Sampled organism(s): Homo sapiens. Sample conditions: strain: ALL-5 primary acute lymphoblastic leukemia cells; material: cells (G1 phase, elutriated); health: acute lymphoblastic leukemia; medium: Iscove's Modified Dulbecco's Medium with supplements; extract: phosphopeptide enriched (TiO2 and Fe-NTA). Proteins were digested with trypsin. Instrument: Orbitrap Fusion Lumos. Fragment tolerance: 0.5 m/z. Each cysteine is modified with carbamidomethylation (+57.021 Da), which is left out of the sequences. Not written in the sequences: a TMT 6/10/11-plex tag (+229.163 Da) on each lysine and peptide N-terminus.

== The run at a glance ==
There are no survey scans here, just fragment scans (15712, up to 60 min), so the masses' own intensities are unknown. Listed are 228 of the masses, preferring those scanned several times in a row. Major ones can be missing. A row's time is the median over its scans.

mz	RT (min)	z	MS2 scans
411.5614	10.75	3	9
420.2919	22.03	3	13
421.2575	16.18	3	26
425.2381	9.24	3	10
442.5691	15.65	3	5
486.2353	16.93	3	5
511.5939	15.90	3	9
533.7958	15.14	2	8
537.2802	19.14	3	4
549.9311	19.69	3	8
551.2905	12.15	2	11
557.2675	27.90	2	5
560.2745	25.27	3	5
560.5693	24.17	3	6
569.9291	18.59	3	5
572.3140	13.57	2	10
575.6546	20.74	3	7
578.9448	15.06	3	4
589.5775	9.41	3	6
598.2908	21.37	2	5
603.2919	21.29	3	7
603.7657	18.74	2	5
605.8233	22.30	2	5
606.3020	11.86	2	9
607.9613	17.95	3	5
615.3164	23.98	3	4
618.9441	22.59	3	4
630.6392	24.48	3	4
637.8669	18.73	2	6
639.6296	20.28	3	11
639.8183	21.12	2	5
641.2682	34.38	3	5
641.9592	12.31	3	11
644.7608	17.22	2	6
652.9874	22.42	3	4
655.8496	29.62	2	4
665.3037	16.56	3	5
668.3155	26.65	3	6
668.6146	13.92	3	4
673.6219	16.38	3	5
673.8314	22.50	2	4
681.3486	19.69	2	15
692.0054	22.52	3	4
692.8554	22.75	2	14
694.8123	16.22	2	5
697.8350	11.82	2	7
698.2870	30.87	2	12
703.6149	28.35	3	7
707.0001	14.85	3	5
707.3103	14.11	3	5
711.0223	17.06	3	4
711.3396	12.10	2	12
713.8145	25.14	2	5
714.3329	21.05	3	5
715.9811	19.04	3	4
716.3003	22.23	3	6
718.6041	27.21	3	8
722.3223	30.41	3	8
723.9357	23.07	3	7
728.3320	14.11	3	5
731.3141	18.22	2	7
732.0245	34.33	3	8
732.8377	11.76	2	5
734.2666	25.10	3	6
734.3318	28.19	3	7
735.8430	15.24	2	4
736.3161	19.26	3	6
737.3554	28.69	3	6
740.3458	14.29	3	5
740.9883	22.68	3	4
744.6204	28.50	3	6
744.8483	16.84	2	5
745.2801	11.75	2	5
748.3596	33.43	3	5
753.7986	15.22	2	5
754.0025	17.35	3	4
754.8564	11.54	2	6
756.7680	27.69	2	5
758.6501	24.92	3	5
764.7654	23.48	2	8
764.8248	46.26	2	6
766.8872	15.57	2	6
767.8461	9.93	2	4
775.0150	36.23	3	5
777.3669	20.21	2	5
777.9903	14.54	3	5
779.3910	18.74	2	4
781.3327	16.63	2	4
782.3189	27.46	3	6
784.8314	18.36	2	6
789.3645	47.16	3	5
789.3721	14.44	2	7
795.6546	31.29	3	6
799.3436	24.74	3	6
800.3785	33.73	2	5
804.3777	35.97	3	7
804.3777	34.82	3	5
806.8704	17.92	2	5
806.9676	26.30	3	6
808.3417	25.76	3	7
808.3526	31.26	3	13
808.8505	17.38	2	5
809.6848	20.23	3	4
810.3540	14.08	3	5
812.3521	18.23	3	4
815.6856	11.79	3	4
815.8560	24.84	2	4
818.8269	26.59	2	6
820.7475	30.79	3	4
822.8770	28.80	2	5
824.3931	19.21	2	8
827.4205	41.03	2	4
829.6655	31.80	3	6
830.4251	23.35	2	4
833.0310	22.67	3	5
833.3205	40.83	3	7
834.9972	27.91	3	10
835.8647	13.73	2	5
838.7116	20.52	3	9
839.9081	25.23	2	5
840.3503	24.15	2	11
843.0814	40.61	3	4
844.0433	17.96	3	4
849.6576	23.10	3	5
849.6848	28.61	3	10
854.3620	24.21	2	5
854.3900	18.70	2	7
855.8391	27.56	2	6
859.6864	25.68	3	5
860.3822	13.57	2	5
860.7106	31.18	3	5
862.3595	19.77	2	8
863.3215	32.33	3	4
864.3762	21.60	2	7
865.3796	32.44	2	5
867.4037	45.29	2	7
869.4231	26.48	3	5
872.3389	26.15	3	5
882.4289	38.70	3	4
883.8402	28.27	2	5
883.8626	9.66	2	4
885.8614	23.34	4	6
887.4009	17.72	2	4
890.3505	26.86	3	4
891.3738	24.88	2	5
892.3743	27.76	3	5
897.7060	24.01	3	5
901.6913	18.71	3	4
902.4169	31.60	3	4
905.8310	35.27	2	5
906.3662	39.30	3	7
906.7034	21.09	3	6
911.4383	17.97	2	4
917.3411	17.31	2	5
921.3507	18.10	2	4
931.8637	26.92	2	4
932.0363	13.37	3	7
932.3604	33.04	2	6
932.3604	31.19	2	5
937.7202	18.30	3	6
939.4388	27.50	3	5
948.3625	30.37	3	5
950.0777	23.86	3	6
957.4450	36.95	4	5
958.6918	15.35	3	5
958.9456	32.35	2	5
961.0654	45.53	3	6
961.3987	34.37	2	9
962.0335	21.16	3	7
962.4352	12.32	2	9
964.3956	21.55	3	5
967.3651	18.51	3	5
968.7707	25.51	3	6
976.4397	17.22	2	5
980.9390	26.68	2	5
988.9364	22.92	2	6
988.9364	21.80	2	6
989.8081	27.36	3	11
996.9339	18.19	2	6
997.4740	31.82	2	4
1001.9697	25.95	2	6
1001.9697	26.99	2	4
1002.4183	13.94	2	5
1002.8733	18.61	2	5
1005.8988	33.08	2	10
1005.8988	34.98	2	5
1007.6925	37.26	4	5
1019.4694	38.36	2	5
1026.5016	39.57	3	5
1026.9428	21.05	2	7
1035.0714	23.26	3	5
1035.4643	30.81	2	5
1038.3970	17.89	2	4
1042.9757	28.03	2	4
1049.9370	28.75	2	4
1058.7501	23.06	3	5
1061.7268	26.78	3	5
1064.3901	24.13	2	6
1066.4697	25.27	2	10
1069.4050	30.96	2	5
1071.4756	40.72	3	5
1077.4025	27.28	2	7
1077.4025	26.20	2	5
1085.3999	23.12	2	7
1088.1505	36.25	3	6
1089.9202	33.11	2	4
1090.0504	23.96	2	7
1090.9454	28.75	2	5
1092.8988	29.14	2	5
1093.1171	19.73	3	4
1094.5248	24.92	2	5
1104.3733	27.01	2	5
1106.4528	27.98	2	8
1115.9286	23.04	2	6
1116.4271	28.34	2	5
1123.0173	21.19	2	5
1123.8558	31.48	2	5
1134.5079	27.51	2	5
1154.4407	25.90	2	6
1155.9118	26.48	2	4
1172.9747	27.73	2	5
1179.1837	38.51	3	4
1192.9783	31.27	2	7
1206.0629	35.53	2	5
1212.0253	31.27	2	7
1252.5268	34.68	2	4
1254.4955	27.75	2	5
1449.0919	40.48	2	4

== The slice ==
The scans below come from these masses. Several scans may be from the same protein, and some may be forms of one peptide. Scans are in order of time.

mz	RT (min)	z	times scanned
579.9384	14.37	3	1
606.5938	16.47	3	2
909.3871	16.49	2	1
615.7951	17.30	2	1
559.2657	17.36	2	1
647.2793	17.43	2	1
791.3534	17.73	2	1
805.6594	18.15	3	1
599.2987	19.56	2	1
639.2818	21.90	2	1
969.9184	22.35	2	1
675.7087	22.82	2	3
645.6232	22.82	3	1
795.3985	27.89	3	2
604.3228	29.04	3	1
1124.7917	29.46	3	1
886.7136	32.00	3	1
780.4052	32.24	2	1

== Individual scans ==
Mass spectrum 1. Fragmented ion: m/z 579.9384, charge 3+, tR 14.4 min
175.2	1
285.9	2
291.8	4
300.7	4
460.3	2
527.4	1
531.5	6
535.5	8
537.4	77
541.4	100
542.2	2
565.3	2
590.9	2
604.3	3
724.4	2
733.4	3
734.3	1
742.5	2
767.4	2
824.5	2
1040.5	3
Peak assignments: y1 175.2 | y4 531.5 | b2 460.3 | b4 604.3 | b5 767.4 | b6 824.5 | b8 1040.5 | y5-H3PO4++ 300.7 | y8-H3PO4+++ 291.8 | y11-H3PO4++ 590.9 | b12-H3PO4++ 733.4
Sequences that fit:
  TESGYGSES(ph)SLRR (confidence 0.60)
  TESGYGSESS(ph)LRR (confidence 0.25)

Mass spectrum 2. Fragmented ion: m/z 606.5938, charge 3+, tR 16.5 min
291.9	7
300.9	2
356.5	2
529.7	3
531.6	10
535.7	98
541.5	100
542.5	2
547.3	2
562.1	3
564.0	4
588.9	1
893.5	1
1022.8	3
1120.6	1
Peak assignments: y4 531.6 | b8 1120.6 | y8-H3PO4+++ 291.9 | y10-H3PO4++ 547.3 | b7-H3PO4 893.5
Sequences that fit:
  TES(ph)GYGSES(ph)SLRR (confidence 0.30)
  TES(ph)GYGSESS(ph)LRR (confidence 0.15)
  TESGYGS(ph)ES(ph)SLRR (confidence 0.10)
  T(ph)ESGYGSES(ph)SLRR (confidence 0.10)

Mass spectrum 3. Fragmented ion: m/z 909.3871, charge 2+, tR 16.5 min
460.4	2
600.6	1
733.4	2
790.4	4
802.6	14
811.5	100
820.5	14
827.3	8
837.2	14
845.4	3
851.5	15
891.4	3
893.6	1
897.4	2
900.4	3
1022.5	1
Peak assignments: y6 827.3 | b7-H3PO4 893.6 | b8-H3PO4 1022.5 | p-H2O++ 900.4
Sequences that fit:
  TES(ph)GYGSES(ph)SLRR (confidence 0.25)
  TES(ph)GYGSESS(ph)LRR (confidence 0.25)
  TESGYGS(ph)ESS(ph)LRR (confidence 0.10)
  TESGYGS(ph)ES(ph)SLRR (confidence 0.10)

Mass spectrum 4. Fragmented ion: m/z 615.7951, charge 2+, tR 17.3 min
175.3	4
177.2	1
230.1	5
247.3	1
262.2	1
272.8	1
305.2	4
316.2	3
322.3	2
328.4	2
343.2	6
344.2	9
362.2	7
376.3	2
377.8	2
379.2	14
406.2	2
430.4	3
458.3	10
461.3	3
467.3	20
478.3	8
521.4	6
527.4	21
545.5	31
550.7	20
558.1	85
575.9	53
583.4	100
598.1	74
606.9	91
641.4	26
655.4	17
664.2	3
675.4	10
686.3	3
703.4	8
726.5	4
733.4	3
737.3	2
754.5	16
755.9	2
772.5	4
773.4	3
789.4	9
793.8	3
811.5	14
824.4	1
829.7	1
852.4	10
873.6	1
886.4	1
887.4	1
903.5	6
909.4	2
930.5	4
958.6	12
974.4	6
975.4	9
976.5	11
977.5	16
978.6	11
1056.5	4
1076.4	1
Peak assignments: y1 175.3 | y2 322.3 | y3 379.2 | y4 478.3 | b1 344.2 | b2 458.3 | b5 852.4 | b6 909.4 | b7 1056.5 | y2-NH3 305.2 | y3-NH3 362.2 | y4-NH3 461.3 | y6-H3PO4 675.4 | y7-H3PO4 789.4 | b3-H3PO4 527.4 | b4-H3PO4 655.4 | b5-H3PO4 754.5 | b6-H3PO4 811.5 | b7-H3PO4 958.6 | a1 316.2 | a2 430.4 | p-H2O++ 606.9
Sequences that fit:
  NNS(ph)QVGFR (confidence 0.99)

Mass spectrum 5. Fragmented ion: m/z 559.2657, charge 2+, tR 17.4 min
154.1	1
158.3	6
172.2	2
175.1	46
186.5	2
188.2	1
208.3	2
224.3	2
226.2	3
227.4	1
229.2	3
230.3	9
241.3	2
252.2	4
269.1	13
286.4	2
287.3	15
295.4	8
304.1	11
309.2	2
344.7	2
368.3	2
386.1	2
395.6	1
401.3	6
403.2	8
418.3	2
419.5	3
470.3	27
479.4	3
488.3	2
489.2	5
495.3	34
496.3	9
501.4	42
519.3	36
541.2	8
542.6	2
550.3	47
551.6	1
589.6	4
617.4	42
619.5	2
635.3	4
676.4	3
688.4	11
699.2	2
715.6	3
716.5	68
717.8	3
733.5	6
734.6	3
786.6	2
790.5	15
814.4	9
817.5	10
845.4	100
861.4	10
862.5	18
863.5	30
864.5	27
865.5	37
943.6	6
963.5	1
Peak assignments: y1 175.1 | y2 304.1 | y3 403.2 | b1 287.3 | b3 401.3 | b6 814.4 | b7 943.6 | y5-H3PO4 619.5 | y6-H3PO4 676.4 | y7-H3PO4 733.5 | b4-H3PO4 470.3 | b5-H3PO4 617.4 | b6-H3PO4 716.5 | b7-H3PO4 845.4 | y7-H3PO4 13C 734.6
Sequences that fit:
  GGGS(ph)FVER (confidence 0.99)

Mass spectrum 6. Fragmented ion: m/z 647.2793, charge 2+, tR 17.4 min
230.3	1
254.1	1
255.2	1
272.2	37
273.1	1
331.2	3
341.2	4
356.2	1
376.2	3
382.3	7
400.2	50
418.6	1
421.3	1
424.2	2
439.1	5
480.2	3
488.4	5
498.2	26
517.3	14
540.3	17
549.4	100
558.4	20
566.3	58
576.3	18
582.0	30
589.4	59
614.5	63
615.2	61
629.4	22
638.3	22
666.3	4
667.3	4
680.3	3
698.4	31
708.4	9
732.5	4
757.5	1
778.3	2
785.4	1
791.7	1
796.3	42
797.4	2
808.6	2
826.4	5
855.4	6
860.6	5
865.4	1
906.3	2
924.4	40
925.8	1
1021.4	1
Peak assignments: y2 272.2 | y3 439.1 | y6 796.3 | b1 331.2 | b2 498.2 | b4 708.4 | b5 855.4 | y3-H3PO4 341.2 | y4-H3PO4 488.4 | y6-H3PO4 698.4 | y6-H2O 778.3 | y7-H3PO4 865.4 | b2-H3PO4 400.2 | b2-H2O 480.2 | b5-H3PO4 757.5 | b6-H3PO4 924.4 | b7-H3PO4 1021.4 | a4 680.3 | p-H2O++ 638.3 | y6 13C 797.4
Sequences that fit:
  TS(ph)PIM(ox)S(ph)PR (confidence 0.98)

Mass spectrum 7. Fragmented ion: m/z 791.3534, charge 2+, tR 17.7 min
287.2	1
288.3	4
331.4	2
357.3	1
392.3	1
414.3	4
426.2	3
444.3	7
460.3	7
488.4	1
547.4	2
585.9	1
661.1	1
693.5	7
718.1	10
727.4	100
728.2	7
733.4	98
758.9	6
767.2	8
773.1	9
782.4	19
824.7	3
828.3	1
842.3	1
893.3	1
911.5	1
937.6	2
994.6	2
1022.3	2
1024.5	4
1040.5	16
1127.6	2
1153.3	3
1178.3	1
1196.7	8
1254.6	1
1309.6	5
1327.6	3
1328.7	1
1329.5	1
Peak assignments: y2 288.3 | b2 460.3 | b5 767.2 | b7 911.5 | b8 1040.5 | b9 1127.6 | y3-H3PO4 357.3 | y4-H3PO4 444.3 | y9-H3PO4 937.6 | y10-H3PO4 1024.5 | y11-H3PO4 1153.3 | b8-H2O 1022.3 | b10-H3PO4 1196.7 | b11-H3PO4 1309.6 | p-H2O++ 782.4
Sequences that fit:
  TESGYGSESS(ph)LR (confidence 0.95)

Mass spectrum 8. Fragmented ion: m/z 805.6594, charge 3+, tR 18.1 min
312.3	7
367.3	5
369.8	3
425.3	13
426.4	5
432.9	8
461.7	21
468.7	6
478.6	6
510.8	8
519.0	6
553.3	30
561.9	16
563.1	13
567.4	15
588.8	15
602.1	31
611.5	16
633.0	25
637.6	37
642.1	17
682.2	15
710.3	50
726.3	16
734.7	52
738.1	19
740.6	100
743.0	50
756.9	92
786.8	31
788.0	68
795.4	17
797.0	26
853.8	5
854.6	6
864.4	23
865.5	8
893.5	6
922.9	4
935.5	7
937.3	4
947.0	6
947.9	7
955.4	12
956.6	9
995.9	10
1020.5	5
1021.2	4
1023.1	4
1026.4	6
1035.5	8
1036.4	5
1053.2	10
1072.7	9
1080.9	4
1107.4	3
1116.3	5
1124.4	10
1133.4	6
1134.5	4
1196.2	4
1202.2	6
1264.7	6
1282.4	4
Peak assignments: y3 425.3 | y5 611.5 | y6 726.3 | y7 893.5 | y8 1053.2 | y9 1124.4 | y11 1282.4 | y11++ 642.1 | b1 367.3 | b6 1020.5 | b6++ 510.8 | b7 1133.4 | b7++ 567.4 | b10++ 682.2 | b15++ 995.9 | y7-H3PO4 795.4 | y8-H3PO4 955.4 | y9-H3PO4 1026.4 | y9-NH3 1107.4 | b6-H3PO4++ 461.7 | b7-H3PO4 1035.5 | b8-H3PO4++ 561.9 | b10-H3PO4 1264.7 | b13-H3PO4++ 853.8 | b15-H3PO4++ 947.0 | b10-H3PO4++ or y11-H2O++ 633.0 | y3 13C 426.4 | y8-H3PO4 13C 956.6 | b7 13C 1134.5
Sequences that fit:
  HQQDS(ph)DLSAACS(ph)DADLHR (confidence 0.99)

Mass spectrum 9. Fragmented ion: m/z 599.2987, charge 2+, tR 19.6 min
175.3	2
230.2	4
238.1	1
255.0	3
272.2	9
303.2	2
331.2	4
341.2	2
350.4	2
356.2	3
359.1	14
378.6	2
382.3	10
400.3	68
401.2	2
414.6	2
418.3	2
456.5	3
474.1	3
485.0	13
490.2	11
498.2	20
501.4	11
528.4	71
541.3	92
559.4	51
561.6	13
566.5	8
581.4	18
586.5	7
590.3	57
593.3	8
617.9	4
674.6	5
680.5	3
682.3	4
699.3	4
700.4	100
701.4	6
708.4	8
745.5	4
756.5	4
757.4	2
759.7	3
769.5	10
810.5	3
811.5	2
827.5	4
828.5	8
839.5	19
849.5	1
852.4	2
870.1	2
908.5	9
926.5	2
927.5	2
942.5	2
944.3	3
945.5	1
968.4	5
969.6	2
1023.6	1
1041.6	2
Relative to scan 6, the neutral mass is about 95.96 Da lighter. Recurring here: scan 6's b1, b2, b4 and y2. Moved by the same mass: scan 6's y6 to 700.4.
Peak assignments: y2 272.2 | y3 359.1 | y4 490.2 | y6 700.4 | b1 331.2 | b2 498.2 | b4 708.4 | b5 839.5 | b6 926.5 | y6-H2O 682.3 | y7-H3PO4 769.5 | b2-H3PO4 400.3 | b6-H3PO4 828.5 | b6-H2O 908.5 | a4 680.5 | p-H2O++ 590.3 | b2-H3PO4 13C 401.2 | y6 13C 701.4
Sequences that fit:
  TS(ph)PIMSPR (confidence 0.99)

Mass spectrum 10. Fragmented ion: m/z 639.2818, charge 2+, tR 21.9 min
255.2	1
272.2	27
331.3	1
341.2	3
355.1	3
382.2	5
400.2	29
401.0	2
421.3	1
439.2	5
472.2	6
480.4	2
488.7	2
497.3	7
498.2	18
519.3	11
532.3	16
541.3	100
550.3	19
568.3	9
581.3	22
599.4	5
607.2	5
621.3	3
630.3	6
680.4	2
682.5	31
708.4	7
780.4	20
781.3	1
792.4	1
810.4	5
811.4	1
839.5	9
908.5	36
Relative to scan 9, the neutral mass is about 79.97 Da heavier. The peaks in common include scan 9's b2, b4, b5 and y2. Moved by the same mass: scan 9's y3 to 439.2, y6 to 780.4.
Peak assignments: y2 272.2 | y3 439.2 | y6 780.4 | b2 498.2 | b4 708.4 | b5 839.5 | y3-H3PO4 341.2 | y4-H3PO4 472.2 | y6-H3PO4 682.5 | b2-H3PO4 400.2 | b3-H3PO4 497.3 | b6-H3PO4 908.5 | p-H2O++ 630.3 | y6 13C 781.3
Sequences that fit:
  TS(ph)PIMS(ph)PR (confidence 0.98)

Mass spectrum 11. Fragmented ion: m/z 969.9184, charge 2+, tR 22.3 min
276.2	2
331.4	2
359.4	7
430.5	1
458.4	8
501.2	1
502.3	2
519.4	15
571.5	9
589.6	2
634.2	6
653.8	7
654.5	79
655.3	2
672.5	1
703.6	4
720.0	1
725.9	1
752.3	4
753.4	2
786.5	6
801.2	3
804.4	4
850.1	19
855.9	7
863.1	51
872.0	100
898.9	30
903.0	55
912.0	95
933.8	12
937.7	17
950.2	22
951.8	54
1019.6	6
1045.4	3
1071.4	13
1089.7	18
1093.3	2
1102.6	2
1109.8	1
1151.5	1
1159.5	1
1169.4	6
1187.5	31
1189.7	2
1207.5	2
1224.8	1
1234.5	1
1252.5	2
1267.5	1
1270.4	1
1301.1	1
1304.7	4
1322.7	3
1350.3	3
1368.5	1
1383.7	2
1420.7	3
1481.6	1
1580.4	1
Peak assignments: y2 276.2 | y4 519.4 | y5 634.2 | y6 801.2 | y10 1187.5 | b1 359.4 | b2 458.4 | b3 571.5 | b4 752.3 | b6 950.2 | b10 1420.7 | y6-H3PO4 703.6 | y7-H3PO4 804.4 | y10-H3PO4 1089.7 | y10-H2O 1169.4 | y12-H3PO4 1383.7 | b4-H3PO4 654.5 | b7-H2O 1019.6 | b10-H3PO4 1322.7 | b4 13C 753.4
Sequences that fit:
  EVLT(ph)PTSTS(ph)DNETR (confidence 0.55)
  EVLT(ph)PTS(ph)TSDNETR (confidence 0.20)
  EVLTPTS(ph)TS(ph)DNETR (confidence 0.05)
  EVLT(ph)PTST(ph)SDNETR (confidence 0.05)

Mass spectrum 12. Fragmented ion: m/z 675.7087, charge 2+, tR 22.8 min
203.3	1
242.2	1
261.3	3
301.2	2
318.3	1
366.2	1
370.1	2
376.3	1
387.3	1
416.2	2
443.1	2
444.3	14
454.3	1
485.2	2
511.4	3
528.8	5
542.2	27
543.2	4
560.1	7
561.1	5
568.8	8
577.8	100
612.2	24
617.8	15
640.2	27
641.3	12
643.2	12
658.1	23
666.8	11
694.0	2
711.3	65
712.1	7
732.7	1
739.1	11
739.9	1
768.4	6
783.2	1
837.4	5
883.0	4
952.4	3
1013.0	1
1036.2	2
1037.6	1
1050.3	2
Peak assignments: nothing assigned
Sequences that fit: no peptide assigned

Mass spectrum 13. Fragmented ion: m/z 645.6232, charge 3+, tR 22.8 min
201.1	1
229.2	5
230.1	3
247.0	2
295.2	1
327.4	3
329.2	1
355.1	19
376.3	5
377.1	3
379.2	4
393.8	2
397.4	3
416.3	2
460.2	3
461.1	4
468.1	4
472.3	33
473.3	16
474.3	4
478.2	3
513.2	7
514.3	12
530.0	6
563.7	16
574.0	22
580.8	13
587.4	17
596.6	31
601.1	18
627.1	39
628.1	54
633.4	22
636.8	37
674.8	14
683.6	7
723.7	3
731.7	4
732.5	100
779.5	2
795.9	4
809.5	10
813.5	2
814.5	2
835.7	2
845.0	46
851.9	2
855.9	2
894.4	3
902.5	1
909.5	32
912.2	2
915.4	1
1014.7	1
Peak assignments: y2 247.0 | y5 472.3 | y6 587.4 | b4++ 478.2 | b7++ 674.8 | b8++ 732.5 | b10++ 809.5 | b11++ 845.0 | b12++ 909.5 | y2-H2O 229.2 | b6-H2O++ 601.1 | b11-H3PO4++ 795.9
Sequences that fit:
  NKS(ph)SS(ph)PEDPGAEV (confidence 0.50)
  NKSS(ph)S(ph)PEDPGAEV (confidence 0.45)
  NKS(ph)S(ph)SPEDPGAEV (confidence 0.05)

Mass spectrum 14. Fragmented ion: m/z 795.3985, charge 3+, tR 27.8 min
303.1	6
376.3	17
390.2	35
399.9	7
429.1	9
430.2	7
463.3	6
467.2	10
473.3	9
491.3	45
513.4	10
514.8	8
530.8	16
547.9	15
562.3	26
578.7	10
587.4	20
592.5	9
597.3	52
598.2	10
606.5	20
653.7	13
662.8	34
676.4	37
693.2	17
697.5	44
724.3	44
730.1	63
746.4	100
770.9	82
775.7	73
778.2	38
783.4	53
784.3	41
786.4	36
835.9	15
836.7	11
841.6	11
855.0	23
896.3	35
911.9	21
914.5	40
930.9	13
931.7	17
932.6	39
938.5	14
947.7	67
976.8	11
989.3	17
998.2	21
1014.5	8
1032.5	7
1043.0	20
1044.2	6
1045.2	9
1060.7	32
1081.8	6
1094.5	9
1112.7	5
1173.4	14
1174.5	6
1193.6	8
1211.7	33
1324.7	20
Peak assignments: y2 303.1 | y3 390.2 | y4 491.3 | y5 562.3 | y6 676.4 | y8 932.6 | y9++ 530.8 | y10++ 587.4 | b5++ 376.3 | b6 914.5 | b8 1112.7 | b9 1211.7 | b9++ 606.5 | b10 1324.7 | b10++ 662.8 | b13++ 855.0 | b14++ 911.9 | b15++ 947.7 | b16++ 998.2 | y4-H2O 473.3 | b8-H3PO4 1014.5 | b8-H2O 1094.5 | b9-H2O 1193.6 | b9-H2O++ 597.3 | b16-H2O++ 989.3 | b17-H2O++ 1032.5
Sequences that fit:
  LS(ph)PGSYPTVIQQQNATSQR (confidence 0.60)
  LSPGSY(ph)PTVIQQQNATSQR (confidence 0.25)
  LSPGS(ph)YPTVIQQQNATSQR (confidence 0.15)

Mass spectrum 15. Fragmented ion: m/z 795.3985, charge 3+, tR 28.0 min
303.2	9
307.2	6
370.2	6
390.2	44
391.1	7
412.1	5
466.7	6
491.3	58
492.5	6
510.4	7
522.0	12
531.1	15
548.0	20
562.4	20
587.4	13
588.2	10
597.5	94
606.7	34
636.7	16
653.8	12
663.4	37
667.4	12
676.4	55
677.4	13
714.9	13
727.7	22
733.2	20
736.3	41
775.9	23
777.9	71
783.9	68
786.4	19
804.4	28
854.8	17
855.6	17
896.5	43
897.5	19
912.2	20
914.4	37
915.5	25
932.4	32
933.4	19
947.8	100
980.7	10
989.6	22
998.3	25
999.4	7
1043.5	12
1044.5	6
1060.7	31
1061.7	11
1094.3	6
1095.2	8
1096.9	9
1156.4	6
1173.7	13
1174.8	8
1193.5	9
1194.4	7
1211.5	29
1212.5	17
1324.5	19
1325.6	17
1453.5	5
Peak assignments: y2 303.2 | y3 390.2 | y4 491.3 | y5 562.4 | y6 676.4 | y7 804.4 | y8 932.4 | y8++ 466.7 | y9 1060.7 | y9++ 531.1 | y10 1173.7 | y10++ 587.4 | y11++ 636.7 | y13++ 736.3 | b2 510.4 | b6 914.4 | b9 1211.5 | b9++ 606.7 | b14++ 912.2 | b15++ 947.8 | b16++ 998.3 | y7-H2O 786.4 | y9-NH3 1043.5 | y9-H2O++ 522.0 | b6-H2O 896.5 | b9-H2O++ 597.5 | b10-H2O++ 653.8 | y3 13C 391.1 | y4 13C 492.5 | y6 13C 677.4 | b6-H2O 13C 897.5 | y8 13C 933.4 | y9-NH3 13C 1044.5 | y9 13C 1061.7 | y10 13C 1174.8 | b9 13C 1212.5
Sequences that fit:
  LS(ph)PGSYPTVIQQQNATSQR (confidence 0.90)
  LSPGSY(ph)PTVIQQQNATSQR (confidence 0.05)

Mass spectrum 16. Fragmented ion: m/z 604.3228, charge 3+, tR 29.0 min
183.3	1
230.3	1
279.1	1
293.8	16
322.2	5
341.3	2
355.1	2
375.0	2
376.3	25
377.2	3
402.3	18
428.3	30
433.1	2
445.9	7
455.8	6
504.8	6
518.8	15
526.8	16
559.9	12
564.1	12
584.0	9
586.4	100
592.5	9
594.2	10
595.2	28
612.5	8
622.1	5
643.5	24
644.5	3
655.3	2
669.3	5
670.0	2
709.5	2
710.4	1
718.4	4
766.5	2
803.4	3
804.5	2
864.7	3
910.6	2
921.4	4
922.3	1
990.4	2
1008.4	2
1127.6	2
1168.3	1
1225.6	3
Peak assignments: y1 376.3 | y3 586.4 | y3++ 293.8 | y4 643.5 | y4++ 322.2 | y5 803.4 | y6++ 445.9 | b6 864.7 | b6++ 433.1 | b7 921.4 | b8 1008.4 | b8++ 504.8 | b10 1225.6 | b12++ 718.4 | b4-H3PO4 612.5 | b6-H3PO4 766.5 | b8-H3PO4 910.6 | b8-H2O 990.4 | b8-H3PO4++ 455.8 | b10-H3PO4 1127.6 | b10-H3PO4++ 564.1 | b12-H3PO4++ 669.3 | a2 or y5++ 402.3 | y1 13C 377.2 | y4 13C 644.5 | y5 13C 804.5 | b7 13C 922.3
Sequences that fit:
  SILS(ph)PGGSCGPIK (confidence 0.90)
  S(ph)ILSPGGSCGPIK (confidence 0.10)

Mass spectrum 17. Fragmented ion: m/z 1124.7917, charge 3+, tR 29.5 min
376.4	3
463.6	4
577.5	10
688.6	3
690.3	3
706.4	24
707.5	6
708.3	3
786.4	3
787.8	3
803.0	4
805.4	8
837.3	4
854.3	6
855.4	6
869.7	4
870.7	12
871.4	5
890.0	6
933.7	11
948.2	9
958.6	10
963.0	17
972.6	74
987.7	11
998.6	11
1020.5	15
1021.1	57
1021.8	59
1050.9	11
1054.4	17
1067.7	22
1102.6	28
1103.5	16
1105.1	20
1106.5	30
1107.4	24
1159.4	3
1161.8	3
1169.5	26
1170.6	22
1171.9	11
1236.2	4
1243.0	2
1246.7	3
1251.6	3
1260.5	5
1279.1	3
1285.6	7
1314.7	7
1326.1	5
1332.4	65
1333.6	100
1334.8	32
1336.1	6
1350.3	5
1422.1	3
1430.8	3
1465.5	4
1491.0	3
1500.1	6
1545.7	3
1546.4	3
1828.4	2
Peak assignments: y1 376.4 | y3 577.5 | y4 706.4 | y5 805.4 | y6 933.7 | y12++ 871.4 | y14++ 972.6 | y15++ 1021.1 | y16++ 1102.6 | b6 854.3 | b9 1169.5 | b10 1332.4 | y9-H3PO4 1246.7 | y21-H3PO4++ 1336.1 | b10-H2O 1314.7 | b19-H3PO4++ 1171.9 | b9 13C 1170.6
Sequences that fit:
  ESTGSYSDLYPDSDDS(ph)S(ph)EDQVENSK (confidence 0.60)
  ESTGSYSDLYPDS(ph)DDSS(ph)EDQVENSK (confidence 0.25)
  ESTGSYSDLYPDS(ph)DDS(ph)SEDQVENSK (confidence 0.15)

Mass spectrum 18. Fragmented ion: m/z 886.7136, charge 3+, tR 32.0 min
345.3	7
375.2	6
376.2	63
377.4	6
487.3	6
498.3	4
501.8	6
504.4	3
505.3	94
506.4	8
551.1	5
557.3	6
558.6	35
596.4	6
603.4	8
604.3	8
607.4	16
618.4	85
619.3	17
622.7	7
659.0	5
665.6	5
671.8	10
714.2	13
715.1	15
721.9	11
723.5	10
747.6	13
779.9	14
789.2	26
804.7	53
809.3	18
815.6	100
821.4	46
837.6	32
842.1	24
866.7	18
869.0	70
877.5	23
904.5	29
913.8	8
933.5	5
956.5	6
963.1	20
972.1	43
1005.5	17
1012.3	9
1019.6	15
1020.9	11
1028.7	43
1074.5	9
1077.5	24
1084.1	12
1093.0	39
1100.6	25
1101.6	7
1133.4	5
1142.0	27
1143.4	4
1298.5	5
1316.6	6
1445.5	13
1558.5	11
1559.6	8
Peak assignments: y1 376.2 | y2 505.3 | y3 618.4 | y4 747.6 | y5 804.7 | y6 933.5 | y7 1100.6 | y7++ 551.1 | y8++ 607.4 | y9++ 671.8 | b1 345.3 | b4 603.4 | b5 789.2 | b6 904.5 | b7 1005.5 | b10 1316.6 | b10++ 659.0 | b11 1445.5 | b11++ 723.5 | b12 1558.5 | b12++ 779.9 | b15++ 956.5 | b16++ 1020.9 | b17++ 1077.5 | b18++ 1142.0 | y2-H2O 487.3 | y7-H3PO4++ 501.8 | y8-H3PO4++ 558.6 | y13-H2O++ 869.0 | y15-H2O++ 1019.6 | b8-H3PO4 1074.5 | b10-H2O 1298.5 | b16-H3PO4++ 972.1 | b18-H3PO4++ 1093.0 | y15++ or b17-H3PO4++ 1028.7 | y1 13C 377.4 | y2 13C 506.4 | y3 13C 619.3 | y7 13C 1101.6 | b12 13C 1559.6
Sequences that fit:
  DSGNWDTS(ph)GSELS(ph)EGELEK (confidence 0.90)

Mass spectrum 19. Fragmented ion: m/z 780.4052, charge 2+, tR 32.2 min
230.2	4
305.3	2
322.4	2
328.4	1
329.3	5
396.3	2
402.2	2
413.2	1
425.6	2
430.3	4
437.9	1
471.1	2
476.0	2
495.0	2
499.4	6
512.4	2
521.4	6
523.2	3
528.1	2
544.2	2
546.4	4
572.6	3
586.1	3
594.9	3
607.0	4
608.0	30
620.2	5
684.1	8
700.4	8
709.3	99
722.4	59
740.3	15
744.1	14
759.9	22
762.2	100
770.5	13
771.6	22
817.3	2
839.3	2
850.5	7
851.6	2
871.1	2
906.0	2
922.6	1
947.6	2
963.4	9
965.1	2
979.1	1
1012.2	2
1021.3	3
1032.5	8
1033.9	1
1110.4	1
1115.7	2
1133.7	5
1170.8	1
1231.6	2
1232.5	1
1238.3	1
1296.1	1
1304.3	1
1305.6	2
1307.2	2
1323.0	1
Peak assignments: y4 521.4 | y5 620.2 | y7 850.5 | y8 963.4 | b1 329.3 | b2 430.3 | y9-H3PO4 1032.5 | y10-H3PO4 1133.7 | b3-H3PO4 499.4 | p-H2O++ 771.6 | y7 13C 851.6
Sequences that fit:
  VTS(ph)LETVAQFR (confidence 0.98)

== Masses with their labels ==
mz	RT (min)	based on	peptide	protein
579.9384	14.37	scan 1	TESGYGSES(ph)SLRR (site uncertain)	CERT1
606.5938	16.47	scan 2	TES(ph)GYGSES(ph)SLRR (only a guess)	CERT1, if the peptide is right
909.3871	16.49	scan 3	TES(ph)GYGSES(ph)SLRR (only a guess)	CERT1, if the peptide is right
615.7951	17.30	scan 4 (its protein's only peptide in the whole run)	NNS(ph)QVGFR	SECISBP2L (rests on one peptide)
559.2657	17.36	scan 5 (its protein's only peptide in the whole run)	GGGS(ph)FVER	SHKBP1 (rests on one peptide)
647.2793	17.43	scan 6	TS(ph)PIM(ox)S(ph)PR	NFATC2
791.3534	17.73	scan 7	TESGYGSESS(ph)LR	CERT1
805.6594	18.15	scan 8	HQQDS(ph)DLSAACS(ph)DADLHR	USP42
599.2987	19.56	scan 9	TS(ph)PIMSPR	NFATC2
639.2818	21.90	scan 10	TS(ph)PIMS(ph)PR	NFATC2
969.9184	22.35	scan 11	EVLT(ph)PTSTS(ph)DNETR (site uncertain)	USP34
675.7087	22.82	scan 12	not assigned	-
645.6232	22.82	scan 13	NKS(ph)SS(ph)PEDPGAEV (site uncertain)	TSSC4
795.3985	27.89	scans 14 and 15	LS(ph)PGSYPTVIQQQNATSQR (site uncertain)	NFATC2
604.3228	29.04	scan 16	SILS(ph)PGGSCGPIK (site uncertain)	GTF2I
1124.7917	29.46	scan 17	ESTGSYSDLYPDSDDS(ph)S(ph)EDQVENSK (site uncertain)	USP34
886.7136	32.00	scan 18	DSGNWDTS(ph)GSELS(ph)EGELEK	PRPF40A
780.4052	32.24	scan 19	VTS(ph)LETVAQFR	USP42

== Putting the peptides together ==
- Scans 1 and 7: 2 peptides of Ceramide transfer protein (CERT1, Q9Y5P4). These scans cover residues 117-129 of its 624 residues. Scans 2 and 3 may belong here too.
- Scans 6, 9, 10, 14 and 15: 2 peptides of Nuclear factor of activated T-cells, cytoplasmic 2 (NFATC2, Q13469). These scans cover residues 216-223 and 855-873 of its 925 residues.
- Scans 8 and 19: 2 peptides of Ubiquitin carboxyl-terminal hydrolase 42 (USP42, Q9H9J4). These scans cover residues 1215-1232 and 1261-1271 of its 1324 residues.
- Scans 11 and 17: 2 peptides of Ubiquitin carboxyl-terminal hydrolase 34 (USP34, Q70CQ2). These scans cover residues 1457-1481 and 3378-3391 of its 3546 residues.